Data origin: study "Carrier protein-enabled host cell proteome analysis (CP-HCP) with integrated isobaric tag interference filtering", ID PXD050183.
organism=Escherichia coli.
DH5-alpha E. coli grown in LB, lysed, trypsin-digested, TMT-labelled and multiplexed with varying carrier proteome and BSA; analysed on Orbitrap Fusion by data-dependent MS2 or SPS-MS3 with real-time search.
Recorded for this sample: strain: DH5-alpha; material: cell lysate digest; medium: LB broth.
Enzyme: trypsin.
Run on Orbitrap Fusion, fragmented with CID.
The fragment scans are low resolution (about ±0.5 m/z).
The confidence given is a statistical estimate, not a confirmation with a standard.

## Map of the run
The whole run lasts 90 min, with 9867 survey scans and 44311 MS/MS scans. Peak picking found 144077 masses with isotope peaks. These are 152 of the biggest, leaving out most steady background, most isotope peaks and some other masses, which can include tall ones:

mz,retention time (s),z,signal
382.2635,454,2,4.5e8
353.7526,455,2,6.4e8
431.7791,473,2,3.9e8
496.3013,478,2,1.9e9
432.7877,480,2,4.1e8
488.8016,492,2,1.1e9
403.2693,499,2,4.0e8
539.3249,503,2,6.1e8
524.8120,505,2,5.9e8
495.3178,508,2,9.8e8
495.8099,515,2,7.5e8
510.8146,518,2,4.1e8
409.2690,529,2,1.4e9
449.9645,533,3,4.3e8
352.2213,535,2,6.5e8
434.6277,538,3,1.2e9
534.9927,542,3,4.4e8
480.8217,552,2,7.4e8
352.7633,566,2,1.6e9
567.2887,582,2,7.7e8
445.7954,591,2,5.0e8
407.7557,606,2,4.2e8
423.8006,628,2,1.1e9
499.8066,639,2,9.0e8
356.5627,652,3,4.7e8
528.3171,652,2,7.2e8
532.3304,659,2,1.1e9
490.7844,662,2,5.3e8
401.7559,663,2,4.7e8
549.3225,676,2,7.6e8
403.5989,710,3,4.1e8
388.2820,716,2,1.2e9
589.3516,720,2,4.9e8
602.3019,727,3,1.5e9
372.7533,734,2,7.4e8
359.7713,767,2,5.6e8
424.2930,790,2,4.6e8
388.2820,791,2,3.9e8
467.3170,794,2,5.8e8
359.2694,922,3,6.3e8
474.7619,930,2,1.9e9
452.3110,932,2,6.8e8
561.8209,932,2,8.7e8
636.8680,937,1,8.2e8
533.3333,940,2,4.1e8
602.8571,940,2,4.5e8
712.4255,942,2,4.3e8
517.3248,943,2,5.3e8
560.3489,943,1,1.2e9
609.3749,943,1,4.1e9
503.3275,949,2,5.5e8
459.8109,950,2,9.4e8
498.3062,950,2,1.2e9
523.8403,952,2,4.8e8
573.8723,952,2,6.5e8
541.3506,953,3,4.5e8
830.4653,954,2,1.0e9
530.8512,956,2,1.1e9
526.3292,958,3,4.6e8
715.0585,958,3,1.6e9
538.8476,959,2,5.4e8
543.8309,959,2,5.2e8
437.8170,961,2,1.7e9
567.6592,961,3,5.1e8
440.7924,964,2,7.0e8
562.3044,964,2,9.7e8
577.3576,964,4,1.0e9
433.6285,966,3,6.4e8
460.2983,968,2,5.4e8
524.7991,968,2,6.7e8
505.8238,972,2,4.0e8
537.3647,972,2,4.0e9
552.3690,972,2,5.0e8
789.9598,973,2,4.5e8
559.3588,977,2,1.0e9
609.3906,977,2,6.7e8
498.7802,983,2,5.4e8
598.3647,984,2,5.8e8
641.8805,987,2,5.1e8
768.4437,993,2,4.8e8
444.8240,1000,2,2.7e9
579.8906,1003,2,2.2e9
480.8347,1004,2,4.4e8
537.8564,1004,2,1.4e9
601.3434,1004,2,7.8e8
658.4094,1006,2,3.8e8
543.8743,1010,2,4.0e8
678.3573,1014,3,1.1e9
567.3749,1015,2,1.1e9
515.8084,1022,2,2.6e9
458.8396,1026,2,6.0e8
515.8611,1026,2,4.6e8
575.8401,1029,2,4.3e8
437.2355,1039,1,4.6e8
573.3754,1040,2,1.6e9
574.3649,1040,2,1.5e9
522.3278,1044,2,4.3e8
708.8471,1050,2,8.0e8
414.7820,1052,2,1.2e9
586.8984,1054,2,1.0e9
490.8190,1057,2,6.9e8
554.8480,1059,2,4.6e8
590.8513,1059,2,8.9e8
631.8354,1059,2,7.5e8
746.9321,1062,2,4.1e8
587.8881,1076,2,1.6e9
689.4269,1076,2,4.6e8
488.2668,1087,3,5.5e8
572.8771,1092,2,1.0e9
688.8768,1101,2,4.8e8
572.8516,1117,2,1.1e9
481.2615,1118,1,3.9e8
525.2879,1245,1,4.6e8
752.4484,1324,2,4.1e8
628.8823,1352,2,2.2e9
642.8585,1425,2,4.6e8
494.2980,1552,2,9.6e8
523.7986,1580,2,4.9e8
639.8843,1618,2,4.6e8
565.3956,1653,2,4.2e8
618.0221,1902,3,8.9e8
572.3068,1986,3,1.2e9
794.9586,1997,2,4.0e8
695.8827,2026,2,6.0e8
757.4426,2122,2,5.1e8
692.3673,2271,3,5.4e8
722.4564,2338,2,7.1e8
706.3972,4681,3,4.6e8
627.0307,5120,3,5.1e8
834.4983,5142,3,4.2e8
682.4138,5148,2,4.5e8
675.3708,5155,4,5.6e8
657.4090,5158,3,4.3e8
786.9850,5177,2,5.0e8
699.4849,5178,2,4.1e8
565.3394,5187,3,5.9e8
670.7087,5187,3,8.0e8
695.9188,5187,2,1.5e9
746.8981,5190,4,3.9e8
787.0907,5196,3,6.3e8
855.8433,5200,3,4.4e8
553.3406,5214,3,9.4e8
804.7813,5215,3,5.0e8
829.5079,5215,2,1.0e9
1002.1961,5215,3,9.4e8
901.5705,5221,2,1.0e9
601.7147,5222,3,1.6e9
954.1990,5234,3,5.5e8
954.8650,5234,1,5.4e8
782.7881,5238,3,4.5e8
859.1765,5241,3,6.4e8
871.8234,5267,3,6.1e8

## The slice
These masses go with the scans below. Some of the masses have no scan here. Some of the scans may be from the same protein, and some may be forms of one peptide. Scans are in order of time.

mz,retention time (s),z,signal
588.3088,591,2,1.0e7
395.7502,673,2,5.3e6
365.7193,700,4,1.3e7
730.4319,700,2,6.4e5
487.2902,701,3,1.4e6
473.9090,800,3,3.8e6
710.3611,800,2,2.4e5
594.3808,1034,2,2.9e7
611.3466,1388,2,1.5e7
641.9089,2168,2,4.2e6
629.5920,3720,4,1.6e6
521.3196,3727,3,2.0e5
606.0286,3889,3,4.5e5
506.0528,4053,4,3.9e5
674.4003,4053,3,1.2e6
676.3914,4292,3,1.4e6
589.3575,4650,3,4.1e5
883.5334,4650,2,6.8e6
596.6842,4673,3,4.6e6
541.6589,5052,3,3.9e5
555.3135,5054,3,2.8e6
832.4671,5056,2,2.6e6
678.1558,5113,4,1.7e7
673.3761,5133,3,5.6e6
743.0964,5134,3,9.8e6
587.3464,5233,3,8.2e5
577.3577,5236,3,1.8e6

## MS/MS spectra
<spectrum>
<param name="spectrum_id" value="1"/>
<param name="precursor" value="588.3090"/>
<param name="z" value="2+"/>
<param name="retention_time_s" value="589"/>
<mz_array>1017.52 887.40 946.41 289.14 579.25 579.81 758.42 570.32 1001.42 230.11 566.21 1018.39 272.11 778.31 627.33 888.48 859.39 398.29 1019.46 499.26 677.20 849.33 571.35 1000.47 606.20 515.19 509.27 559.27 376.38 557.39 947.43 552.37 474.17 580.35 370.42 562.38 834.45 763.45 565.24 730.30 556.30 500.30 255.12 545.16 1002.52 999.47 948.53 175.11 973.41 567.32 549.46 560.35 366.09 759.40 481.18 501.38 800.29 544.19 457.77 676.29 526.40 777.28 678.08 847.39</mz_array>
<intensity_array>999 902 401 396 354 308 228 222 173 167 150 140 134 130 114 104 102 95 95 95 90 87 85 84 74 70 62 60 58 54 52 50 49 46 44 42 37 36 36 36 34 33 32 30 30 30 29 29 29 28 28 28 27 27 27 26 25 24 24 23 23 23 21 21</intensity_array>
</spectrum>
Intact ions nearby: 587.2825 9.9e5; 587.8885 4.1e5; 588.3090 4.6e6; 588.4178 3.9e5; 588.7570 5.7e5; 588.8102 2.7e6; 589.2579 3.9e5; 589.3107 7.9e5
Best candidate: [TMT6plex]-PATAGMENR
Reliability: almost certain, 99%
Next best: none found
Source protein: Cytosol non-specific dipeptidase (pepD, P15288)
Explained peaks:
175.11	y1
289.14	y2
606.20	y5
677.20	y6
778.31	y7
849.33	y8
398.29	b2
499.26	b3
570.32	b4
627.33	b5
758.42	b6
887.40	b7
1001.42	b8
272.11	y2-NH3
481.18	b3-H2O
552.37	b4-H2O
859.39	a7
973.41	a8
579.25	p-H2O++
500.30	b3 isotope
571.35	b4 isotope
678.08	y6 isotope
759.40	b6 isotope
888.48	b7 isotope
1002.52	b8 isotope

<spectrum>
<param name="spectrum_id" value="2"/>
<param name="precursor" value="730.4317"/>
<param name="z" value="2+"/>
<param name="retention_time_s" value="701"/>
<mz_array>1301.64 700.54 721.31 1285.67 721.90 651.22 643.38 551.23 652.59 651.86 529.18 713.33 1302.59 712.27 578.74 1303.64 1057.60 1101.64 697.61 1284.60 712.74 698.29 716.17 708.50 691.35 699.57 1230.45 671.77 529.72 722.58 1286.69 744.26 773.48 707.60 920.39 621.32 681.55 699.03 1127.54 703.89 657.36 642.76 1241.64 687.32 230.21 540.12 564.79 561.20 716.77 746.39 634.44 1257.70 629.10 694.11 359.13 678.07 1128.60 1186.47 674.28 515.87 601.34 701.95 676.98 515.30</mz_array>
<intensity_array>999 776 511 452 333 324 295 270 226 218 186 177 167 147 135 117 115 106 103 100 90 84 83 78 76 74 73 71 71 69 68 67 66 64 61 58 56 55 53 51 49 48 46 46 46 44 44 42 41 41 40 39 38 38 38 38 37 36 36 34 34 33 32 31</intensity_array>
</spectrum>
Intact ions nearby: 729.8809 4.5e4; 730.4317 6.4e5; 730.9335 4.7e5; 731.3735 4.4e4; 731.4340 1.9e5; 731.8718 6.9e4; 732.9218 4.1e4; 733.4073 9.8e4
Best candidate: [TMT6plex]-EK[TMT6plex]GFHVER
Reliability: highly likely, 90%
Next best: none found
Source protein: Cytosol non-specific dipeptidase (pepD, P15288)
Explained peaks:
540.12	y4
687.32	y5
744.26	y6
1101.64	y7
551.23	y7++
359.13	b1
716.17	b2
773.48	b3
920.39	b4
1057.60	b5
578.74	b6++
1285.67	b7
643.38	b7++
698.29	b2-H2O
699.57	b2-NH3
1257.70	a7
721.31	p-H2O++
1286.69	b7 isotope

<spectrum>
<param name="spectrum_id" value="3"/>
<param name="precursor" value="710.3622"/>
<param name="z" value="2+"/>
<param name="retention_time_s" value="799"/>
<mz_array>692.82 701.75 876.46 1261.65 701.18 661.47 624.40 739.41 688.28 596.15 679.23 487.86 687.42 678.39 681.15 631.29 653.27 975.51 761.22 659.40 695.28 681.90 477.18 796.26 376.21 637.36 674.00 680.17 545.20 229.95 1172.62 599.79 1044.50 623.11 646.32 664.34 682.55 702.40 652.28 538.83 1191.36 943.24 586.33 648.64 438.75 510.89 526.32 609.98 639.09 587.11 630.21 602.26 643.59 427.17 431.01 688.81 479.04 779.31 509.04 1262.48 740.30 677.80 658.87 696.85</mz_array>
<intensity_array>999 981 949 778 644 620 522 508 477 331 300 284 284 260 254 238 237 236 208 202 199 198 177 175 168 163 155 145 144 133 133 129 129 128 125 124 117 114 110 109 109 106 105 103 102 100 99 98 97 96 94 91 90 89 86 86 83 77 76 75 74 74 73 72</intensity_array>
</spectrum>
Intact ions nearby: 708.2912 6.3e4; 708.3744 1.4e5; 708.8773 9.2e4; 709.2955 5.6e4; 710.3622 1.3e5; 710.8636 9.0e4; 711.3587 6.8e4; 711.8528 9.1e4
Best candidate: NNDTVHDFTK[TMT6plex]
Reliability: almost certain, 99%
Next best: none found
Source protein: Cytosol non-specific dipeptidase (pepD, P15288)
Explained peaks:
376.21	y1
477.18	y2
624.40	y3
739.41	y4
876.46	y5
438.75	y5++
975.51	y6
538.83	y7++
596.15	y8++
681.15	b6
796.26	b7
943.24	b8
1044.50	b9
427.17	b4-H2O
779.31	b7-NH3
653.27	y9++ or a6
701.18	p-H2O++
740.30	y4 isotope

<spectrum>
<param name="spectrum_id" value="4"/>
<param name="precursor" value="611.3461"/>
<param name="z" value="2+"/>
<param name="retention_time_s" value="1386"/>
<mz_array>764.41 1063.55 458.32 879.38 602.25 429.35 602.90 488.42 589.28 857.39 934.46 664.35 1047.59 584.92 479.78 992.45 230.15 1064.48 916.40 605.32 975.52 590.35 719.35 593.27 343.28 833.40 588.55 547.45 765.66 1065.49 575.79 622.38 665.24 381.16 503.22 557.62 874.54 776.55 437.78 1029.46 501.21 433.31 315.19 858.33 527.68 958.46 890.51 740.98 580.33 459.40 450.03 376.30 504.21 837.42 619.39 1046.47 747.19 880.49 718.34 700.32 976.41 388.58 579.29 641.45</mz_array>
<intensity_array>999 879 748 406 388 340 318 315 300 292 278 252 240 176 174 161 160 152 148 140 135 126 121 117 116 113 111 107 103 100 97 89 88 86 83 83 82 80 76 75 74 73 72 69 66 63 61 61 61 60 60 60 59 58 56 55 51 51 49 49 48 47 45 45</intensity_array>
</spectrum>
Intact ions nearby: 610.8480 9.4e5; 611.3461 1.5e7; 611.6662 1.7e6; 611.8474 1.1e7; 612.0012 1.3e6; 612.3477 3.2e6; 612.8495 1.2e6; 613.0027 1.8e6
Best candidate: [TMT6plex]-IDFNGGTLR
Reliability: almost certain, 99%
Next best: none found
Source protein: Cytosol non-specific dipeptidase (pepD, P15288)
Explained peaks:
503.22	y5
764.41	y7
879.38	y8
343.28	b1
458.32	b2
605.32	b3
719.35	b4
776.55	b5
833.40	b6
934.46	b7
1047.59	b8
916.40	b7-H2O
1029.46	b8-H2O
315.19	a1
602.25	p-H2O++
459.40	b2 isotope
880.49	y8 isotope

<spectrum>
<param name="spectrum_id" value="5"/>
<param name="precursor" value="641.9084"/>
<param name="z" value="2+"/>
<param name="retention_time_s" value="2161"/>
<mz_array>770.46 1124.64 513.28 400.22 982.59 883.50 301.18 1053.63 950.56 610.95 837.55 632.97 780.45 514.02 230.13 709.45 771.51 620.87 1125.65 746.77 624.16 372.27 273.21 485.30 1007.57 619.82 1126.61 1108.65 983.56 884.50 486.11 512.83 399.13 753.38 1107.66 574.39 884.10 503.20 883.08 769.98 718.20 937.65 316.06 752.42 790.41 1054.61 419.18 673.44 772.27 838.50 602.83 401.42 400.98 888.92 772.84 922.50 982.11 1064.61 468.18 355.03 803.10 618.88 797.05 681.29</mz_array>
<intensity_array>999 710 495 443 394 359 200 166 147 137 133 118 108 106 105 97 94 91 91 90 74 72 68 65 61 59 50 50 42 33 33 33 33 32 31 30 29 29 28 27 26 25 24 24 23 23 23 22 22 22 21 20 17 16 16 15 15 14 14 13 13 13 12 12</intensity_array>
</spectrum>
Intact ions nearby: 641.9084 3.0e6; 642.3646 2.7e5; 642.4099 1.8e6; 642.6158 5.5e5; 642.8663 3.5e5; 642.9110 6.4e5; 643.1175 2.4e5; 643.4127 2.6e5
Best candidate: [TMT6plex]-AVIPVAGLGTR
Reliability: almost certain, 99%
Next best: none found
Source protein: UTP--glucose-1-phosphate uridylyltransferase (galU, P0AEP5)
Explained peaks:
503.20	y5
574.39	y6
673.44	y7
770.46	y8
883.50	y9
982.59	y10
301.18	b1
400.22	b2
513.28	b3
709.45	b5
780.45	b6
837.55	b7
950.56	b8
1007.57	b9
1108.65	b10
316.06	y3-NH3
752.42	y8-H2O
753.38	y8-NH3
273.21	a1
372.27	a2
632.97	p-H2O++
771.51	y8 isotope
838.50	b7 isotope
983.56	y10 isotope

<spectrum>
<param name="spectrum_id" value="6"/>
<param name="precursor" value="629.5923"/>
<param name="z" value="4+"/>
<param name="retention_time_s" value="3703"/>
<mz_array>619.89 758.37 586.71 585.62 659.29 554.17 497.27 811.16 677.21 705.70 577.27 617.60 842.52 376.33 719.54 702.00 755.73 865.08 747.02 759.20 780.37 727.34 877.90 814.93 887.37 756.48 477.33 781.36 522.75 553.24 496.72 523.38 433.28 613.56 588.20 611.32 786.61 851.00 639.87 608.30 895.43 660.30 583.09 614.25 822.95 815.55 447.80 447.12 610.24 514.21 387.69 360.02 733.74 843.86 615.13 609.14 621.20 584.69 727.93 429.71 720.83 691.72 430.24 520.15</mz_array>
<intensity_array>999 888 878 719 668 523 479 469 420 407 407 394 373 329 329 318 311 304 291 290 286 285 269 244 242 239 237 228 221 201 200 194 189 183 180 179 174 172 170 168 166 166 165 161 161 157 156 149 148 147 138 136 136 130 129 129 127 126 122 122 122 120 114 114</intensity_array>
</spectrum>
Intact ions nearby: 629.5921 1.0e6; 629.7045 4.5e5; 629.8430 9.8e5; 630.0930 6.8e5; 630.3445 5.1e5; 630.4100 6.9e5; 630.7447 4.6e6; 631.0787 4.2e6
Best candidate: no peptide assigned

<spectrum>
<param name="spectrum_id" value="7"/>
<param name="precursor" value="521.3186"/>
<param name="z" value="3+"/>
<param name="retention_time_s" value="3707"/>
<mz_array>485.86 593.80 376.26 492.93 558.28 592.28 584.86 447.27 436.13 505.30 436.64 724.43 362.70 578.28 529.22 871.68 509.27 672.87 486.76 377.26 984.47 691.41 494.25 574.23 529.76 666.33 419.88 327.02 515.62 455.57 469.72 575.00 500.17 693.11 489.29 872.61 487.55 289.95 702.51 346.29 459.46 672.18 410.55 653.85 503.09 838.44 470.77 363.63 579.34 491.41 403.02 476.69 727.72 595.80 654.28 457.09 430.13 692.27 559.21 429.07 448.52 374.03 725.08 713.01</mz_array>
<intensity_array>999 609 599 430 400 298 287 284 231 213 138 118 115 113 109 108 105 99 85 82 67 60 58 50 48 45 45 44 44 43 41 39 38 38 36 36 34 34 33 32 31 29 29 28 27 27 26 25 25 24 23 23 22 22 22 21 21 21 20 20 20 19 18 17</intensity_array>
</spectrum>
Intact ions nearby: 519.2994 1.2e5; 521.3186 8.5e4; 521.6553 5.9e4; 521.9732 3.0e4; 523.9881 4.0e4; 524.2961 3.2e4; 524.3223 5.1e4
Best candidate: [TMT6plex]-APAALAFVSEK[TMT6plex]
Reliability: almost certain, 99%
Next best: none found
Source protein: Transcriptional repressor PaaX (paaX, P76086)
Explained peaks:
376.26	y1
505.30	y2
592.28	y3
691.41	y4
838.44	y5
419.88	y5++
724.43	b6
362.70	b6++
436.13	b7++
485.86	b8++
529.22	b9++
593.80	b10++
584.86	b10-H2O++
377.26	y1 isotope
692.27	y4 isotope

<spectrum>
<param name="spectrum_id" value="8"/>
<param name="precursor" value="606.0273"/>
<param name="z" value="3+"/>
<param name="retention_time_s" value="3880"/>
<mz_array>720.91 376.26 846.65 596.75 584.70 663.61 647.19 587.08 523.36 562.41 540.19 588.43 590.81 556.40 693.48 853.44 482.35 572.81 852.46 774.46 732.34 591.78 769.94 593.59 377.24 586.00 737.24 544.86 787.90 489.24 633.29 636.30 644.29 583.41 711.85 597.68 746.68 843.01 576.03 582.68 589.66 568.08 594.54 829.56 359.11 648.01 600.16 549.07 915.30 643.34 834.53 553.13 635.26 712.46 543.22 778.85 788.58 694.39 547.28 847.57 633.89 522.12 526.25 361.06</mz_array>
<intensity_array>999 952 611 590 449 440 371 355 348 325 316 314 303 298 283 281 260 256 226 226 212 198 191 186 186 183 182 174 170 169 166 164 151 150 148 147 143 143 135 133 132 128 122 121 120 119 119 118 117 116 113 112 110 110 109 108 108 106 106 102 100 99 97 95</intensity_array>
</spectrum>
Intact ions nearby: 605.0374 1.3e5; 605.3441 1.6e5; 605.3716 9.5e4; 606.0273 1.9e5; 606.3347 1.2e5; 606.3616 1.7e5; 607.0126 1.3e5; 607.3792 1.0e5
Best candidate: [TMT6plex]-IIHAGLEC[Carbamidomethyl]GLFK[TMT6plex]
Reliability: almost certain, 99%
Next best: none found
Source protein: Cytosol non-specific dipeptidase (pepD, P15288)
Explained peaks:
376.26	y1
523.36	y2
693.48	y4
853.44	y5
834.53	b6
482.35	b7++
562.41	b8++
590.81	b9++
647.19	b10++
720.91	b11++
377.24	y1 isotope
694.39	y4 isotope

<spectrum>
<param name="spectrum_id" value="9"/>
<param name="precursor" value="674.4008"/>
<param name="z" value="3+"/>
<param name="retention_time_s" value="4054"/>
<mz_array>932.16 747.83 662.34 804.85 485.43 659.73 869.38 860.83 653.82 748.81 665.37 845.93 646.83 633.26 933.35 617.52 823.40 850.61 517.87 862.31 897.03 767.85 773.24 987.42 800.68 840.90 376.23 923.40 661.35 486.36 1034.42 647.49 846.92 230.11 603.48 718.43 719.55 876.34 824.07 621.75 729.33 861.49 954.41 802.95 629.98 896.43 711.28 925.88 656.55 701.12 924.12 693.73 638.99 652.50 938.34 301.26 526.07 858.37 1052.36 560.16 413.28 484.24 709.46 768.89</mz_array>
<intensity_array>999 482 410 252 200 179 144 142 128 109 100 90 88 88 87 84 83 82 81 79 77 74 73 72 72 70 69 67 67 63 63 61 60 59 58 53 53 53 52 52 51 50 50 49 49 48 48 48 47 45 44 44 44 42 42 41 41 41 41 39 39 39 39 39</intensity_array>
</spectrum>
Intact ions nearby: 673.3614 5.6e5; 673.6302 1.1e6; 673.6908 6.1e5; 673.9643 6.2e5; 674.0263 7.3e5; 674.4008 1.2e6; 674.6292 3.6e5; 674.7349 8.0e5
Best candidate: [TMT6plex]-AWLEEEMGIK[TMT6plex]K[TMT6plex]
Reliability: highly likely, 90%
Next best: none found
Source protein: UTP--glucose-1-phosphate uridylyltransferase (galU, P0AEP5)
Explained peaks:
376.23	y1
517.87	y5++
646.83	y7++
860.83	y10++
301.26	b1
729.33	b4
858.37	b5
987.42	b6
823.40	b10++
485.43	b6-H2O++

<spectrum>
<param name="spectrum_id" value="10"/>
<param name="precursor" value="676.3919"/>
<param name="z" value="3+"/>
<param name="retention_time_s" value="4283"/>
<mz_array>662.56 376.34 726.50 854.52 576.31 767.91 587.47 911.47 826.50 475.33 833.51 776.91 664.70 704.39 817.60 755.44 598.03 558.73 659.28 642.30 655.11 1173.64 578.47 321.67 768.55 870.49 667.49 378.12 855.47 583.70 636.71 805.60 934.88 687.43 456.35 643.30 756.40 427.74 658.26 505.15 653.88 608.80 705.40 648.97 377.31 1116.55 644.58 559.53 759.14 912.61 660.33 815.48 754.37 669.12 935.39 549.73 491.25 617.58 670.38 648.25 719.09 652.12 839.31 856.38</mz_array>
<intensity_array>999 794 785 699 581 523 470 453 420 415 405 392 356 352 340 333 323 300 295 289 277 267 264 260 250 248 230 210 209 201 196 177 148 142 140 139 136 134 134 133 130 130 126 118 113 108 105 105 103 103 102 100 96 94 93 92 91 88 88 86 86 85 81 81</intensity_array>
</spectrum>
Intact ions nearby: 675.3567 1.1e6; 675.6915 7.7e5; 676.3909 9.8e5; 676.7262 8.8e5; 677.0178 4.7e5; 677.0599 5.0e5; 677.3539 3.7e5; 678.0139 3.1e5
Best candidate: [TMT6plex]-AGFHLVGPWEQTVK[TMT6plex]
Reliability: almost certain, 99%
Next best: none found
Source protein: DNA gyrase inhibitor (sbmC, P33012)
Explained peaks:
376.34	y1
475.33	y2
576.31	y3
704.39	y4
833.51	y5
1116.55	y7
558.73	y7++
1173.64	y8
587.47	y8++
636.71	y9++
642.30	b4
321.67	b4++
755.44	b5
378.12	b5++
854.52	b6
427.74	b6++
911.47	b7
456.35	b7++
598.03	b9++
662.56	b10++
726.50	b11++
776.91	b12++
826.50	b13++
687.43	y4-NH3
815.48	y5-H2O
767.91	b12-H2O++
817.60	b13-H2O++
505.15	b3 or b8++
670.38	p-H2O+++
377.31	y1 isotope
643.30	b4 isotope
705.40	y4 isotope
756.40	b5 isotope
855.47	b6 isotope
912.61	b7 isotope

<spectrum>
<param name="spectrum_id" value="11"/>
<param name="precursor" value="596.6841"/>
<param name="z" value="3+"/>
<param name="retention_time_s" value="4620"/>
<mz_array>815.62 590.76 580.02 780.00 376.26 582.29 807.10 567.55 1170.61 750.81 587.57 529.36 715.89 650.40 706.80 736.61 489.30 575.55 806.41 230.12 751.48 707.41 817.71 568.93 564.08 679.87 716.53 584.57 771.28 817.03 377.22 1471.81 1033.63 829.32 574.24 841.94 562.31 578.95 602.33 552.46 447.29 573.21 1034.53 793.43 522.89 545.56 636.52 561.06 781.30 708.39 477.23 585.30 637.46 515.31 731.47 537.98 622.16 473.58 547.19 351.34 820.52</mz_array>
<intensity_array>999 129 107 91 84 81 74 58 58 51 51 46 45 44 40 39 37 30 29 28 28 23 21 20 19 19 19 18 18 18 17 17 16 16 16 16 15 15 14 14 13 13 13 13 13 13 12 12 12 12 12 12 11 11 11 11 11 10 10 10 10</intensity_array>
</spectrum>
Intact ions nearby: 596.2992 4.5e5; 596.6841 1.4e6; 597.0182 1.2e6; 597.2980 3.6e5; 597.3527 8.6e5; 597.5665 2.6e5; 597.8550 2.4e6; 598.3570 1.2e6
Best candidate: [TMT6plex]-SLVNTYQEILK[TMT6plex] with a sodium ion in place of a proton (+21.982 Da) (unlocalised)
Reliability: about even, 40%
Next best: none found
Source protein: Cytosol non-specific dipeptidase (pepD, P15288), if the peptide is right
Explained peaks:
376.26	y1
489.30	y2
529.36	b3
650.40	b9++
706.80	b10++
590.76	p-H2O+++
377.22	y1 isotope

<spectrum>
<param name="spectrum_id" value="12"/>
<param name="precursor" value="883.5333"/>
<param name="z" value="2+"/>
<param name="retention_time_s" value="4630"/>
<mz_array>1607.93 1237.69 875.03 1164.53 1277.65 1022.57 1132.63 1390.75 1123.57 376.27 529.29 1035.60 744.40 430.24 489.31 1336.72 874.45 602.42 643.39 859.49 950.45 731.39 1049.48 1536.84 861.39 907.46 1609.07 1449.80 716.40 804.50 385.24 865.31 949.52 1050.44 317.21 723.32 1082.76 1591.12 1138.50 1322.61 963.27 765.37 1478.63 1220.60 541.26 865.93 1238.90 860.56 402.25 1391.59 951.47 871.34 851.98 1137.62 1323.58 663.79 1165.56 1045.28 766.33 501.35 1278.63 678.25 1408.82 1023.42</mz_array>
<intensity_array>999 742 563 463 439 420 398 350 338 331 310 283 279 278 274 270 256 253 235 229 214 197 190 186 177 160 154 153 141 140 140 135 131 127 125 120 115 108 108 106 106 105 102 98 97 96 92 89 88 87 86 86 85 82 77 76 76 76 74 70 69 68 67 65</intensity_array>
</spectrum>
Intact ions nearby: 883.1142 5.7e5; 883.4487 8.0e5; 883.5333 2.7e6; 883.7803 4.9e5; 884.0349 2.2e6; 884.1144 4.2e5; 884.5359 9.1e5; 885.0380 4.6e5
Best candidate: [TMT6plex]-SLVNTYQEILK[TMT6plex]
Reliability: almost certain, 99%
Next best: none found
Source protein: Cytosol non-specific dipeptidase (pepD, P15288)
Explained peaks:
376.27	y1
489.31	y2
602.42	y3
731.39	y4
859.49	y5
1022.57	y6
1123.57	y7
1237.69	y8
1336.72	y9
1449.80	y10
317.21	b1
430.24	b2
529.29	b3
643.39	b4
744.40	b5
907.46	b6
1035.60	b7
1164.53	b8
1277.65	b9
1390.75	b10
1220.60	y8-NH3
402.25	a2
501.35	a3
716.40	a5 or y10-H2O++
874.45	p-H2O++
860.56	y5 isotope
1023.42	y6 isotope
1165.56	b8 isotope
1278.63	b9 isotope
1391.59	b10 isotope

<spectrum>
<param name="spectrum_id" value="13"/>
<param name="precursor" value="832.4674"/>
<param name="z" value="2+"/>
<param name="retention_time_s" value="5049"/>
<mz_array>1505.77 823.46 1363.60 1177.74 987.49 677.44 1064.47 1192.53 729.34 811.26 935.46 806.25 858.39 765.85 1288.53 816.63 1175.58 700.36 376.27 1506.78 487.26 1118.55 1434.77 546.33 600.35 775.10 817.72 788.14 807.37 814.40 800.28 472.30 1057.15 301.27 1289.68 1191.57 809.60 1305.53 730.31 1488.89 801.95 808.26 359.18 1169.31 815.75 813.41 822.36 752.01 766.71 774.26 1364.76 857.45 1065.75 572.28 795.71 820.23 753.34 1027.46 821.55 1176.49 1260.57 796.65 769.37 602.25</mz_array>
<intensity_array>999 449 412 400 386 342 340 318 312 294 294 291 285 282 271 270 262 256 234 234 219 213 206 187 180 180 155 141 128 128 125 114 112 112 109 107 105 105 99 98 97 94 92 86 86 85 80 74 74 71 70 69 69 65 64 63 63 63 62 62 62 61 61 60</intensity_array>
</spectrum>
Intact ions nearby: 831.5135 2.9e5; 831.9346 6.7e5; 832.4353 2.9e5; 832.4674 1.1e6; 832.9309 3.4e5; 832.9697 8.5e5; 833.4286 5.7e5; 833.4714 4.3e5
Compared with scan 9, the neutral mass is about 357.26 Da lighter. The peaks in common include scan 9's b1, b4, b5, b6 and y1.
Best candidate: [TMT6plex]-AWLEEEMGIK[TMT6plex]
Reliability: almost certain, 99%
Next best: none found
Source protein: UTP--glucose-1-phosphate uridylyltransferase (galU, P0AEP5)
Explained peaks:
376.27	y1
546.33	y3
677.44	y4
935.46	y6
1064.47	y7
1177.74	y8
1363.60	y9
301.27	b1
487.26	b2
600.35	b3
729.34	b4
858.39	b5
987.49	b6
1118.55	b7
1175.58	b8
1288.53	b9
359.18	y1-NH3
472.30	y2-NH3
572.28	a3
1260.57	a9
823.46	p-H2O++
730.31	b4 isotope
1176.49	b8 isotope
1289.68	b9 isotope
1364.76	y9 isotope

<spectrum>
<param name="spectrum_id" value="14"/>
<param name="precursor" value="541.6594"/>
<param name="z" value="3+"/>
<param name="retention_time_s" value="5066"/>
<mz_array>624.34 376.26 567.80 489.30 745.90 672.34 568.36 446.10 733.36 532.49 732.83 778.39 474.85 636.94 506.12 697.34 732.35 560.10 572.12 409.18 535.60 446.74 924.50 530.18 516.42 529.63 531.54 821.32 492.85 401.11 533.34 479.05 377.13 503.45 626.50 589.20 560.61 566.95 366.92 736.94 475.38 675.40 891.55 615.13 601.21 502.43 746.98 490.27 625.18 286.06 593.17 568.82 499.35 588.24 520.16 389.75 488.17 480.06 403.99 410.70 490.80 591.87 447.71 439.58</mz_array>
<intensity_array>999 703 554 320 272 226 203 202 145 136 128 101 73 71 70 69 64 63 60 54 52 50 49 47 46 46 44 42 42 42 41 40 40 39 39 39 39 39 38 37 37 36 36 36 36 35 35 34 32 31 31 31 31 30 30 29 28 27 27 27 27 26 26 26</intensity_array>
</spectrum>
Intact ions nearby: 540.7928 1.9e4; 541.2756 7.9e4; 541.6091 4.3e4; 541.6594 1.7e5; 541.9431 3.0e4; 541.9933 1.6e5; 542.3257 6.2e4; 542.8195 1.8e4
Best candidate: [TMT6plex]-SYLNALGDALK[TMT6plex]
Reliability: almost certain, 99%
Next best: none found
Source protein: Inner membrane protein YebE (yebE, P33218)
Explained peaks:
376.26	y1
489.30	y2
675.40	y4
732.35	y5
778.39	b5
891.55	b6
446.10	b6++
532.49	b8++
567.80	b9++
624.34	b10++
377.13	y1 isotope
490.27	y2 isotope

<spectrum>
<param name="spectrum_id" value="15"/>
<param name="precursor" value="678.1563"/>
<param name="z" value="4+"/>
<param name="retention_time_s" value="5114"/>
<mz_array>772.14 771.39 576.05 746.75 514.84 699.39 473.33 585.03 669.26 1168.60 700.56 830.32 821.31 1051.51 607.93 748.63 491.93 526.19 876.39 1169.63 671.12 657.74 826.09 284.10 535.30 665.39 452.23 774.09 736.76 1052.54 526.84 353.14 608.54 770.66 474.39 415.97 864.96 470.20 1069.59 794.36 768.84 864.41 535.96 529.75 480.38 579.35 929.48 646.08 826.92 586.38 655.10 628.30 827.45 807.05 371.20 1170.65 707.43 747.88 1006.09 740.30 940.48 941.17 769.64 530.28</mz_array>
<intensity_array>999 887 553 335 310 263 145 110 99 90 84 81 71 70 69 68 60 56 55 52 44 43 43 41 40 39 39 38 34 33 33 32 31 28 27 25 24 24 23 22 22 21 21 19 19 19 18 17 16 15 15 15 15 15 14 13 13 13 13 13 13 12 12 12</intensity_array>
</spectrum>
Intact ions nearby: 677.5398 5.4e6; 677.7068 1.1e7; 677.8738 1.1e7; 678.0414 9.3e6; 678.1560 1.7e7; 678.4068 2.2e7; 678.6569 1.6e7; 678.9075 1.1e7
Best candidate: [TMT6plex]-GVELAPGESVPMVGVVEK[TMT6plex]PK[TMT6plex]
Reliability: almost certain, 99%
Next best: none found
Source protein: UTP--glucose-1-phosphate uridylyltransferase (galU, P0AEP5)
Explained peaks:
473.33	y2
607.93	y7++
771.39	y10++
514.84	y10+++
864.41	y12++
699.39	b5
1069.59	b9
1168.60	b10
585.03	b10++
1051.51	b9-H2O
576.05	b10-H2O++
474.39	y2 isotope
700.56	b5 isotope
1052.54	b9-H2O isotope
1169.63	b10 isotope

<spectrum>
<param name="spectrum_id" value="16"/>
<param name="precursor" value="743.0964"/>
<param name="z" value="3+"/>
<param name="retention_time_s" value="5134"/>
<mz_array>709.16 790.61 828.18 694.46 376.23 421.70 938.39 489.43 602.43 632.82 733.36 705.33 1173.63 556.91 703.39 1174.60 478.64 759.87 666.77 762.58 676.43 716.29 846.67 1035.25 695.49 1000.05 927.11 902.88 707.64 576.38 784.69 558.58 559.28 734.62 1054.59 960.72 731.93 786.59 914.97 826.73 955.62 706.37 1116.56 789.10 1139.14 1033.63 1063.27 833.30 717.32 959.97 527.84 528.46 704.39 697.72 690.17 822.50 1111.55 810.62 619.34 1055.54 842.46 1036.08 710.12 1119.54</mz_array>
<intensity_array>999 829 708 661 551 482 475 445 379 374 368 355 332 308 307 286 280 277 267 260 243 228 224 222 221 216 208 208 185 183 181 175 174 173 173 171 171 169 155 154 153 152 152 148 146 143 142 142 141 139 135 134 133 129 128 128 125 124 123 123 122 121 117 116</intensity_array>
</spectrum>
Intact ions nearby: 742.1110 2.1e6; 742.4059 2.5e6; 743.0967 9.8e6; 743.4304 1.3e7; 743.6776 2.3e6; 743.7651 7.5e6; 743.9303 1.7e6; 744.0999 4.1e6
Against scan 10, the neutral mass is about 200.11 Da heavier. Recurring here: that scan's y1, y3, y5, y7 and y8. Moved by the same mass, divided by the ion's charge: scan 10's b4 to 842.46 (b6 here), b4++ to 421.70 (b6++ here), b5 to 955.62 (b7 here), b6 to 1054.59 (b8 here), b6++ to 527.84 (b8++ here).
Best candidate: [TMT6plex]-TVAGFHLVGPWEQTVK[TMT6plex]
Reliability: almost certain, 99%
Next best: none found
Source protein: DNA gyrase inhibitor (sbmC, P33012)
Explained peaks:
376.23	y1
576.38	y3
833.30	y5
1116.56	y7
1173.63	y8
705.33	b5
842.46	b6
421.70	b6++
955.62	b7
1054.59	b8
527.84	b8++
1111.55	b9
697.72	b11++
826.73	b13++ or y12-H2O++
706.37	b5 isotope
1055.54	b8 isotope
1174.60	y8 isotope

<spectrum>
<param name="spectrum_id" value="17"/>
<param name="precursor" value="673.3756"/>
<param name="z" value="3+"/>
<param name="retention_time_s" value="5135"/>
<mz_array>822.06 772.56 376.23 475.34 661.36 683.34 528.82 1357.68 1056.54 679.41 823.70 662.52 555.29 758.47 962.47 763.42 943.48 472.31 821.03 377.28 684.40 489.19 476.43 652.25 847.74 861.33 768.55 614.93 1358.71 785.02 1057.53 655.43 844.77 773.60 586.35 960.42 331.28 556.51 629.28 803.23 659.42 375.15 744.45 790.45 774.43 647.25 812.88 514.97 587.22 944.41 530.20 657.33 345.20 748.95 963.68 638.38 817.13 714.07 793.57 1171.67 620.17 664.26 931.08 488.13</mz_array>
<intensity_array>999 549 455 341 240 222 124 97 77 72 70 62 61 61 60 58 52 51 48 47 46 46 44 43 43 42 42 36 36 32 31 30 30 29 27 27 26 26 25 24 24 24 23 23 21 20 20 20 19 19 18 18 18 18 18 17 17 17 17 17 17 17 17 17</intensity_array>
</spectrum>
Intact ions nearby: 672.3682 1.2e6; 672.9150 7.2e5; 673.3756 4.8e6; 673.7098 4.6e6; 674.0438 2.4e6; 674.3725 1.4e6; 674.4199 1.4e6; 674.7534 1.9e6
Best candidate: [TMT6plex]-DPIQPYIDGEWVK[TMT6plex]
Reliability: almost certain, 99%
Next best: none found
Source protein: Cytosol non-specific dipeptidase (pepD, P15288)
Explained peaks:
376.23	y1
475.34	y2
661.36	y3
331.28	y3++
790.45	y4
962.47	y6
345.20	b1
555.29	b3
683.34	b4
943.48	b6
472.31	b6++
1056.54	b7
528.82	b7++
1171.67	b8
586.35	b8++
614.93	b9++
1357.68	b10
679.41	b10++
772.56	b11++
822.06	b12++
812.88	b12-H2O++
377.28	y1 isotope
476.43	y2 isotope
662.52	y3 isotope
684.40	b4 isotope
944.41	b6 isotope
1358.71	b10 isotope

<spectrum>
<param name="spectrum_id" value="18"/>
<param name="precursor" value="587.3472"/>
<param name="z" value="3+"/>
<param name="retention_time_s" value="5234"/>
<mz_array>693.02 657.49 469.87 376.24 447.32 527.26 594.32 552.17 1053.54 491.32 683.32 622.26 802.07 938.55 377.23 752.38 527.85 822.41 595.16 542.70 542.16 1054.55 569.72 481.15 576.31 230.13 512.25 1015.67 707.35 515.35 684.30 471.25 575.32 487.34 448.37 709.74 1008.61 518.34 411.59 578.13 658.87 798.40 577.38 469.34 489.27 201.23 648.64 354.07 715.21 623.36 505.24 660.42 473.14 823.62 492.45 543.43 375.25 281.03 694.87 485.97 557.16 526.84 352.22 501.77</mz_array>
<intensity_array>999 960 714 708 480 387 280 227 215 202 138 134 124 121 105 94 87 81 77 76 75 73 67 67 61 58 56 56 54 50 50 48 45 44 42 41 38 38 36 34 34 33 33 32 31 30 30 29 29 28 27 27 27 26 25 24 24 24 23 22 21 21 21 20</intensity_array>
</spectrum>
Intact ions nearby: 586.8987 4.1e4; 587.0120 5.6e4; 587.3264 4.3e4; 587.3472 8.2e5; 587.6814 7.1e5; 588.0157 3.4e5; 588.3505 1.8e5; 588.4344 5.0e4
Best candidate: [TMT6plex]-SPQPLWDIFAK[TMT6plex]
Reliability: almost certain, 99%
Next best: none found
Source protein: Cytosol non-specific dipeptidase (pepD, P15288)
Explained peaks:
376.24	y1
447.32	y2
594.32	y3
707.35	y4
822.41	y5
1008.61	y6
752.38	b5
938.55	b6
469.87	b6++
1053.54	b7
527.26	b7++
657.49	b9++
693.02	b10++
576.31	y3-H2O
622.26	b4-NH3
377.23	y1 isotope
448.37	y2 isotope
595.16	y3 isotope
623.36	b4-NH3 isotope
1054.55	b7 isotope

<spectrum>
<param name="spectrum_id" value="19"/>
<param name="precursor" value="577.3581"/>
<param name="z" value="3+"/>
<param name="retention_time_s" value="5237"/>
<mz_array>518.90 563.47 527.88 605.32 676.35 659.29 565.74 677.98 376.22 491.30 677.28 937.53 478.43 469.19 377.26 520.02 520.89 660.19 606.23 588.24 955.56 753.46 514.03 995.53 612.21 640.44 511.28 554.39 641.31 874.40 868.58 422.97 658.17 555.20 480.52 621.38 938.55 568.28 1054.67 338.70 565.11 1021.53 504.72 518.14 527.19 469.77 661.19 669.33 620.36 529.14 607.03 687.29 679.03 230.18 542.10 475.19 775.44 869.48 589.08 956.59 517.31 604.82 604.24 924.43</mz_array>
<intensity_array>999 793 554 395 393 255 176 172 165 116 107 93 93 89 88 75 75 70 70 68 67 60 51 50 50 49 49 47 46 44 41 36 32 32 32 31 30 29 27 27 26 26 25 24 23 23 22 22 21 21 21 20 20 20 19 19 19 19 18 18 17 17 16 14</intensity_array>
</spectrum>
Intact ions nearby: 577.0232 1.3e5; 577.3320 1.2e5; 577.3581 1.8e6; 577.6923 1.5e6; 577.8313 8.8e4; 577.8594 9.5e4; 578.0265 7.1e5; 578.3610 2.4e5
Best candidate: [TMT6plex]-LALLLDSVANDK[TMT6plex]
Reliability: almost certain, 99%
Next best: none found
Source protein: Cytosol non-specific dipeptidase (pepD, P15288)
Explained peaks:
376.22	y1
491.30	y2
605.32	y3
676.35	y4
338.70	y4++
775.44	y5
640.44	b4
753.46	b5
868.58	b6
955.56	b7
478.43	b7++
1054.67	b8
527.88	b8++
563.47	b9++
620.36	b10++
677.98	b11++
588.24	y3-NH3
937.53	b7-H2O
469.19	b7-H2O++
518.90	b8-H2O++
659.29	y4-NH3 or y10++
589.08	y3-NH3 isotope
606.23	y3 isotope
677.28	y4 isotope
869.48	b6 isotope
938.55	b7-H2O isotope
956.59	b7 isotope

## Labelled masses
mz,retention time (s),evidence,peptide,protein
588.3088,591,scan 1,[TMT6plex]-PATAGMENR,pepD
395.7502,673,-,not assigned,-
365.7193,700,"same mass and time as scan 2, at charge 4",[TMT6plex]-EK[TMT6plex]GFHVER,pepD
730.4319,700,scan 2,[TMT6plex]-EK[TMT6plex]GFHVER,pepD
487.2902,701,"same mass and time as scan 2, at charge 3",[TMT6plex]-EK[TMT6plex]GFHVER,pepD
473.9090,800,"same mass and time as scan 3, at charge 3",NNDTVHDFTK[TMT6plex],pepD
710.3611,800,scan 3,NNDTVHDFTK[TMT6plex],pepD
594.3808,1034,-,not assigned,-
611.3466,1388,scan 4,[TMT6plex]-IDFNGGTLR,pepD
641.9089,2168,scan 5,[TMT6plex]-AVIPVAGLGTR,galU
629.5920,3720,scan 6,not assigned,-
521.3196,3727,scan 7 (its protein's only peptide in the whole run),[TMT6plex]-APAALAFVSEK[TMT6plex],paaX (rests on one peptide)
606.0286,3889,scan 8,[TMT6plex]-IIHAGLEC[Carbamidomethyl]GLFK[TMT6plex],pepD
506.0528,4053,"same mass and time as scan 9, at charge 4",[TMT6plex]-AWLEEEMGIK[TMT6plex]K[TMT6plex],galU
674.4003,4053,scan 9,[TMT6plex]-AWLEEEMGIK[TMT6plex]K[TMT6plex],galU
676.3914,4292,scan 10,[TMT6plex]-AGFHLVGPWEQTVK[TMT6plex],sbmC
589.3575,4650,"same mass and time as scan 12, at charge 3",[TMT6plex]-SLVNTYQEILK[TMT6plex],pepD
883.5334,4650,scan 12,[TMT6plex]-SLVNTYQEILK[TMT6plex],pepD
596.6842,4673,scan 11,[TMT6plex]-SLVNTYQEILK[TMT6plex] + a sodium ion in place of a proton (+21.982 Da) (site open) (only a guess),"pepD, if the peptide is right"
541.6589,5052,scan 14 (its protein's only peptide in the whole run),[TMT6plex]-SYLNALGDALK[TMT6plex],yebE (rests on one peptide)
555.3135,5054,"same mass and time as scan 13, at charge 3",[TMT6plex]-AWLEEEMGIK[TMT6plex],galU
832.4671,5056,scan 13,[TMT6plex]-AWLEEEMGIK[TMT6plex],galU
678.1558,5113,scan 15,[TMT6plex]-GVELAPGESVPMVGVVEK[TMT6plex]PK[TMT6plex],galU
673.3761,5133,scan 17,[TMT6plex]-DPIQPYIDGEWVK[TMT6plex],pepD
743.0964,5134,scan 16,[TMT6plex]-TVAGFHLVGPWEQTVK[TMT6plex],sbmC
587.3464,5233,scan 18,[TMT6plex]-SPQPLWDIFAK[TMT6plex],pepD
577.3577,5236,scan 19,[TMT6plex]-LALLLDSVANDK[TMT6plex],pepD

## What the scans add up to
- Scans 1, 2, 3, 4, 8, 12, 17, 18 and 19: 9 peptides of Cytosol non-specific dipeptidase (pepD, P15288). These scans cover residues 8-18, 42-49, 60-68, 84-106, 247-255, 278-288, 298-309 and 427-438 of its 485 residues. Scan 11 may belong here too.
- Scans 5, 9, 13 and 15: 4 peptides of UTP--glucose-1-phosphate uridylyltransferase (galU, P0AEP5). These scans cover residues 11-21, 185-204 and 292-302 of its 302 residues.
- Scans 10 and 16: 2 peptides of DNA gyrase inhibitor (sbmC, P33012). These scans cover residues 12-27 of its 157 residues.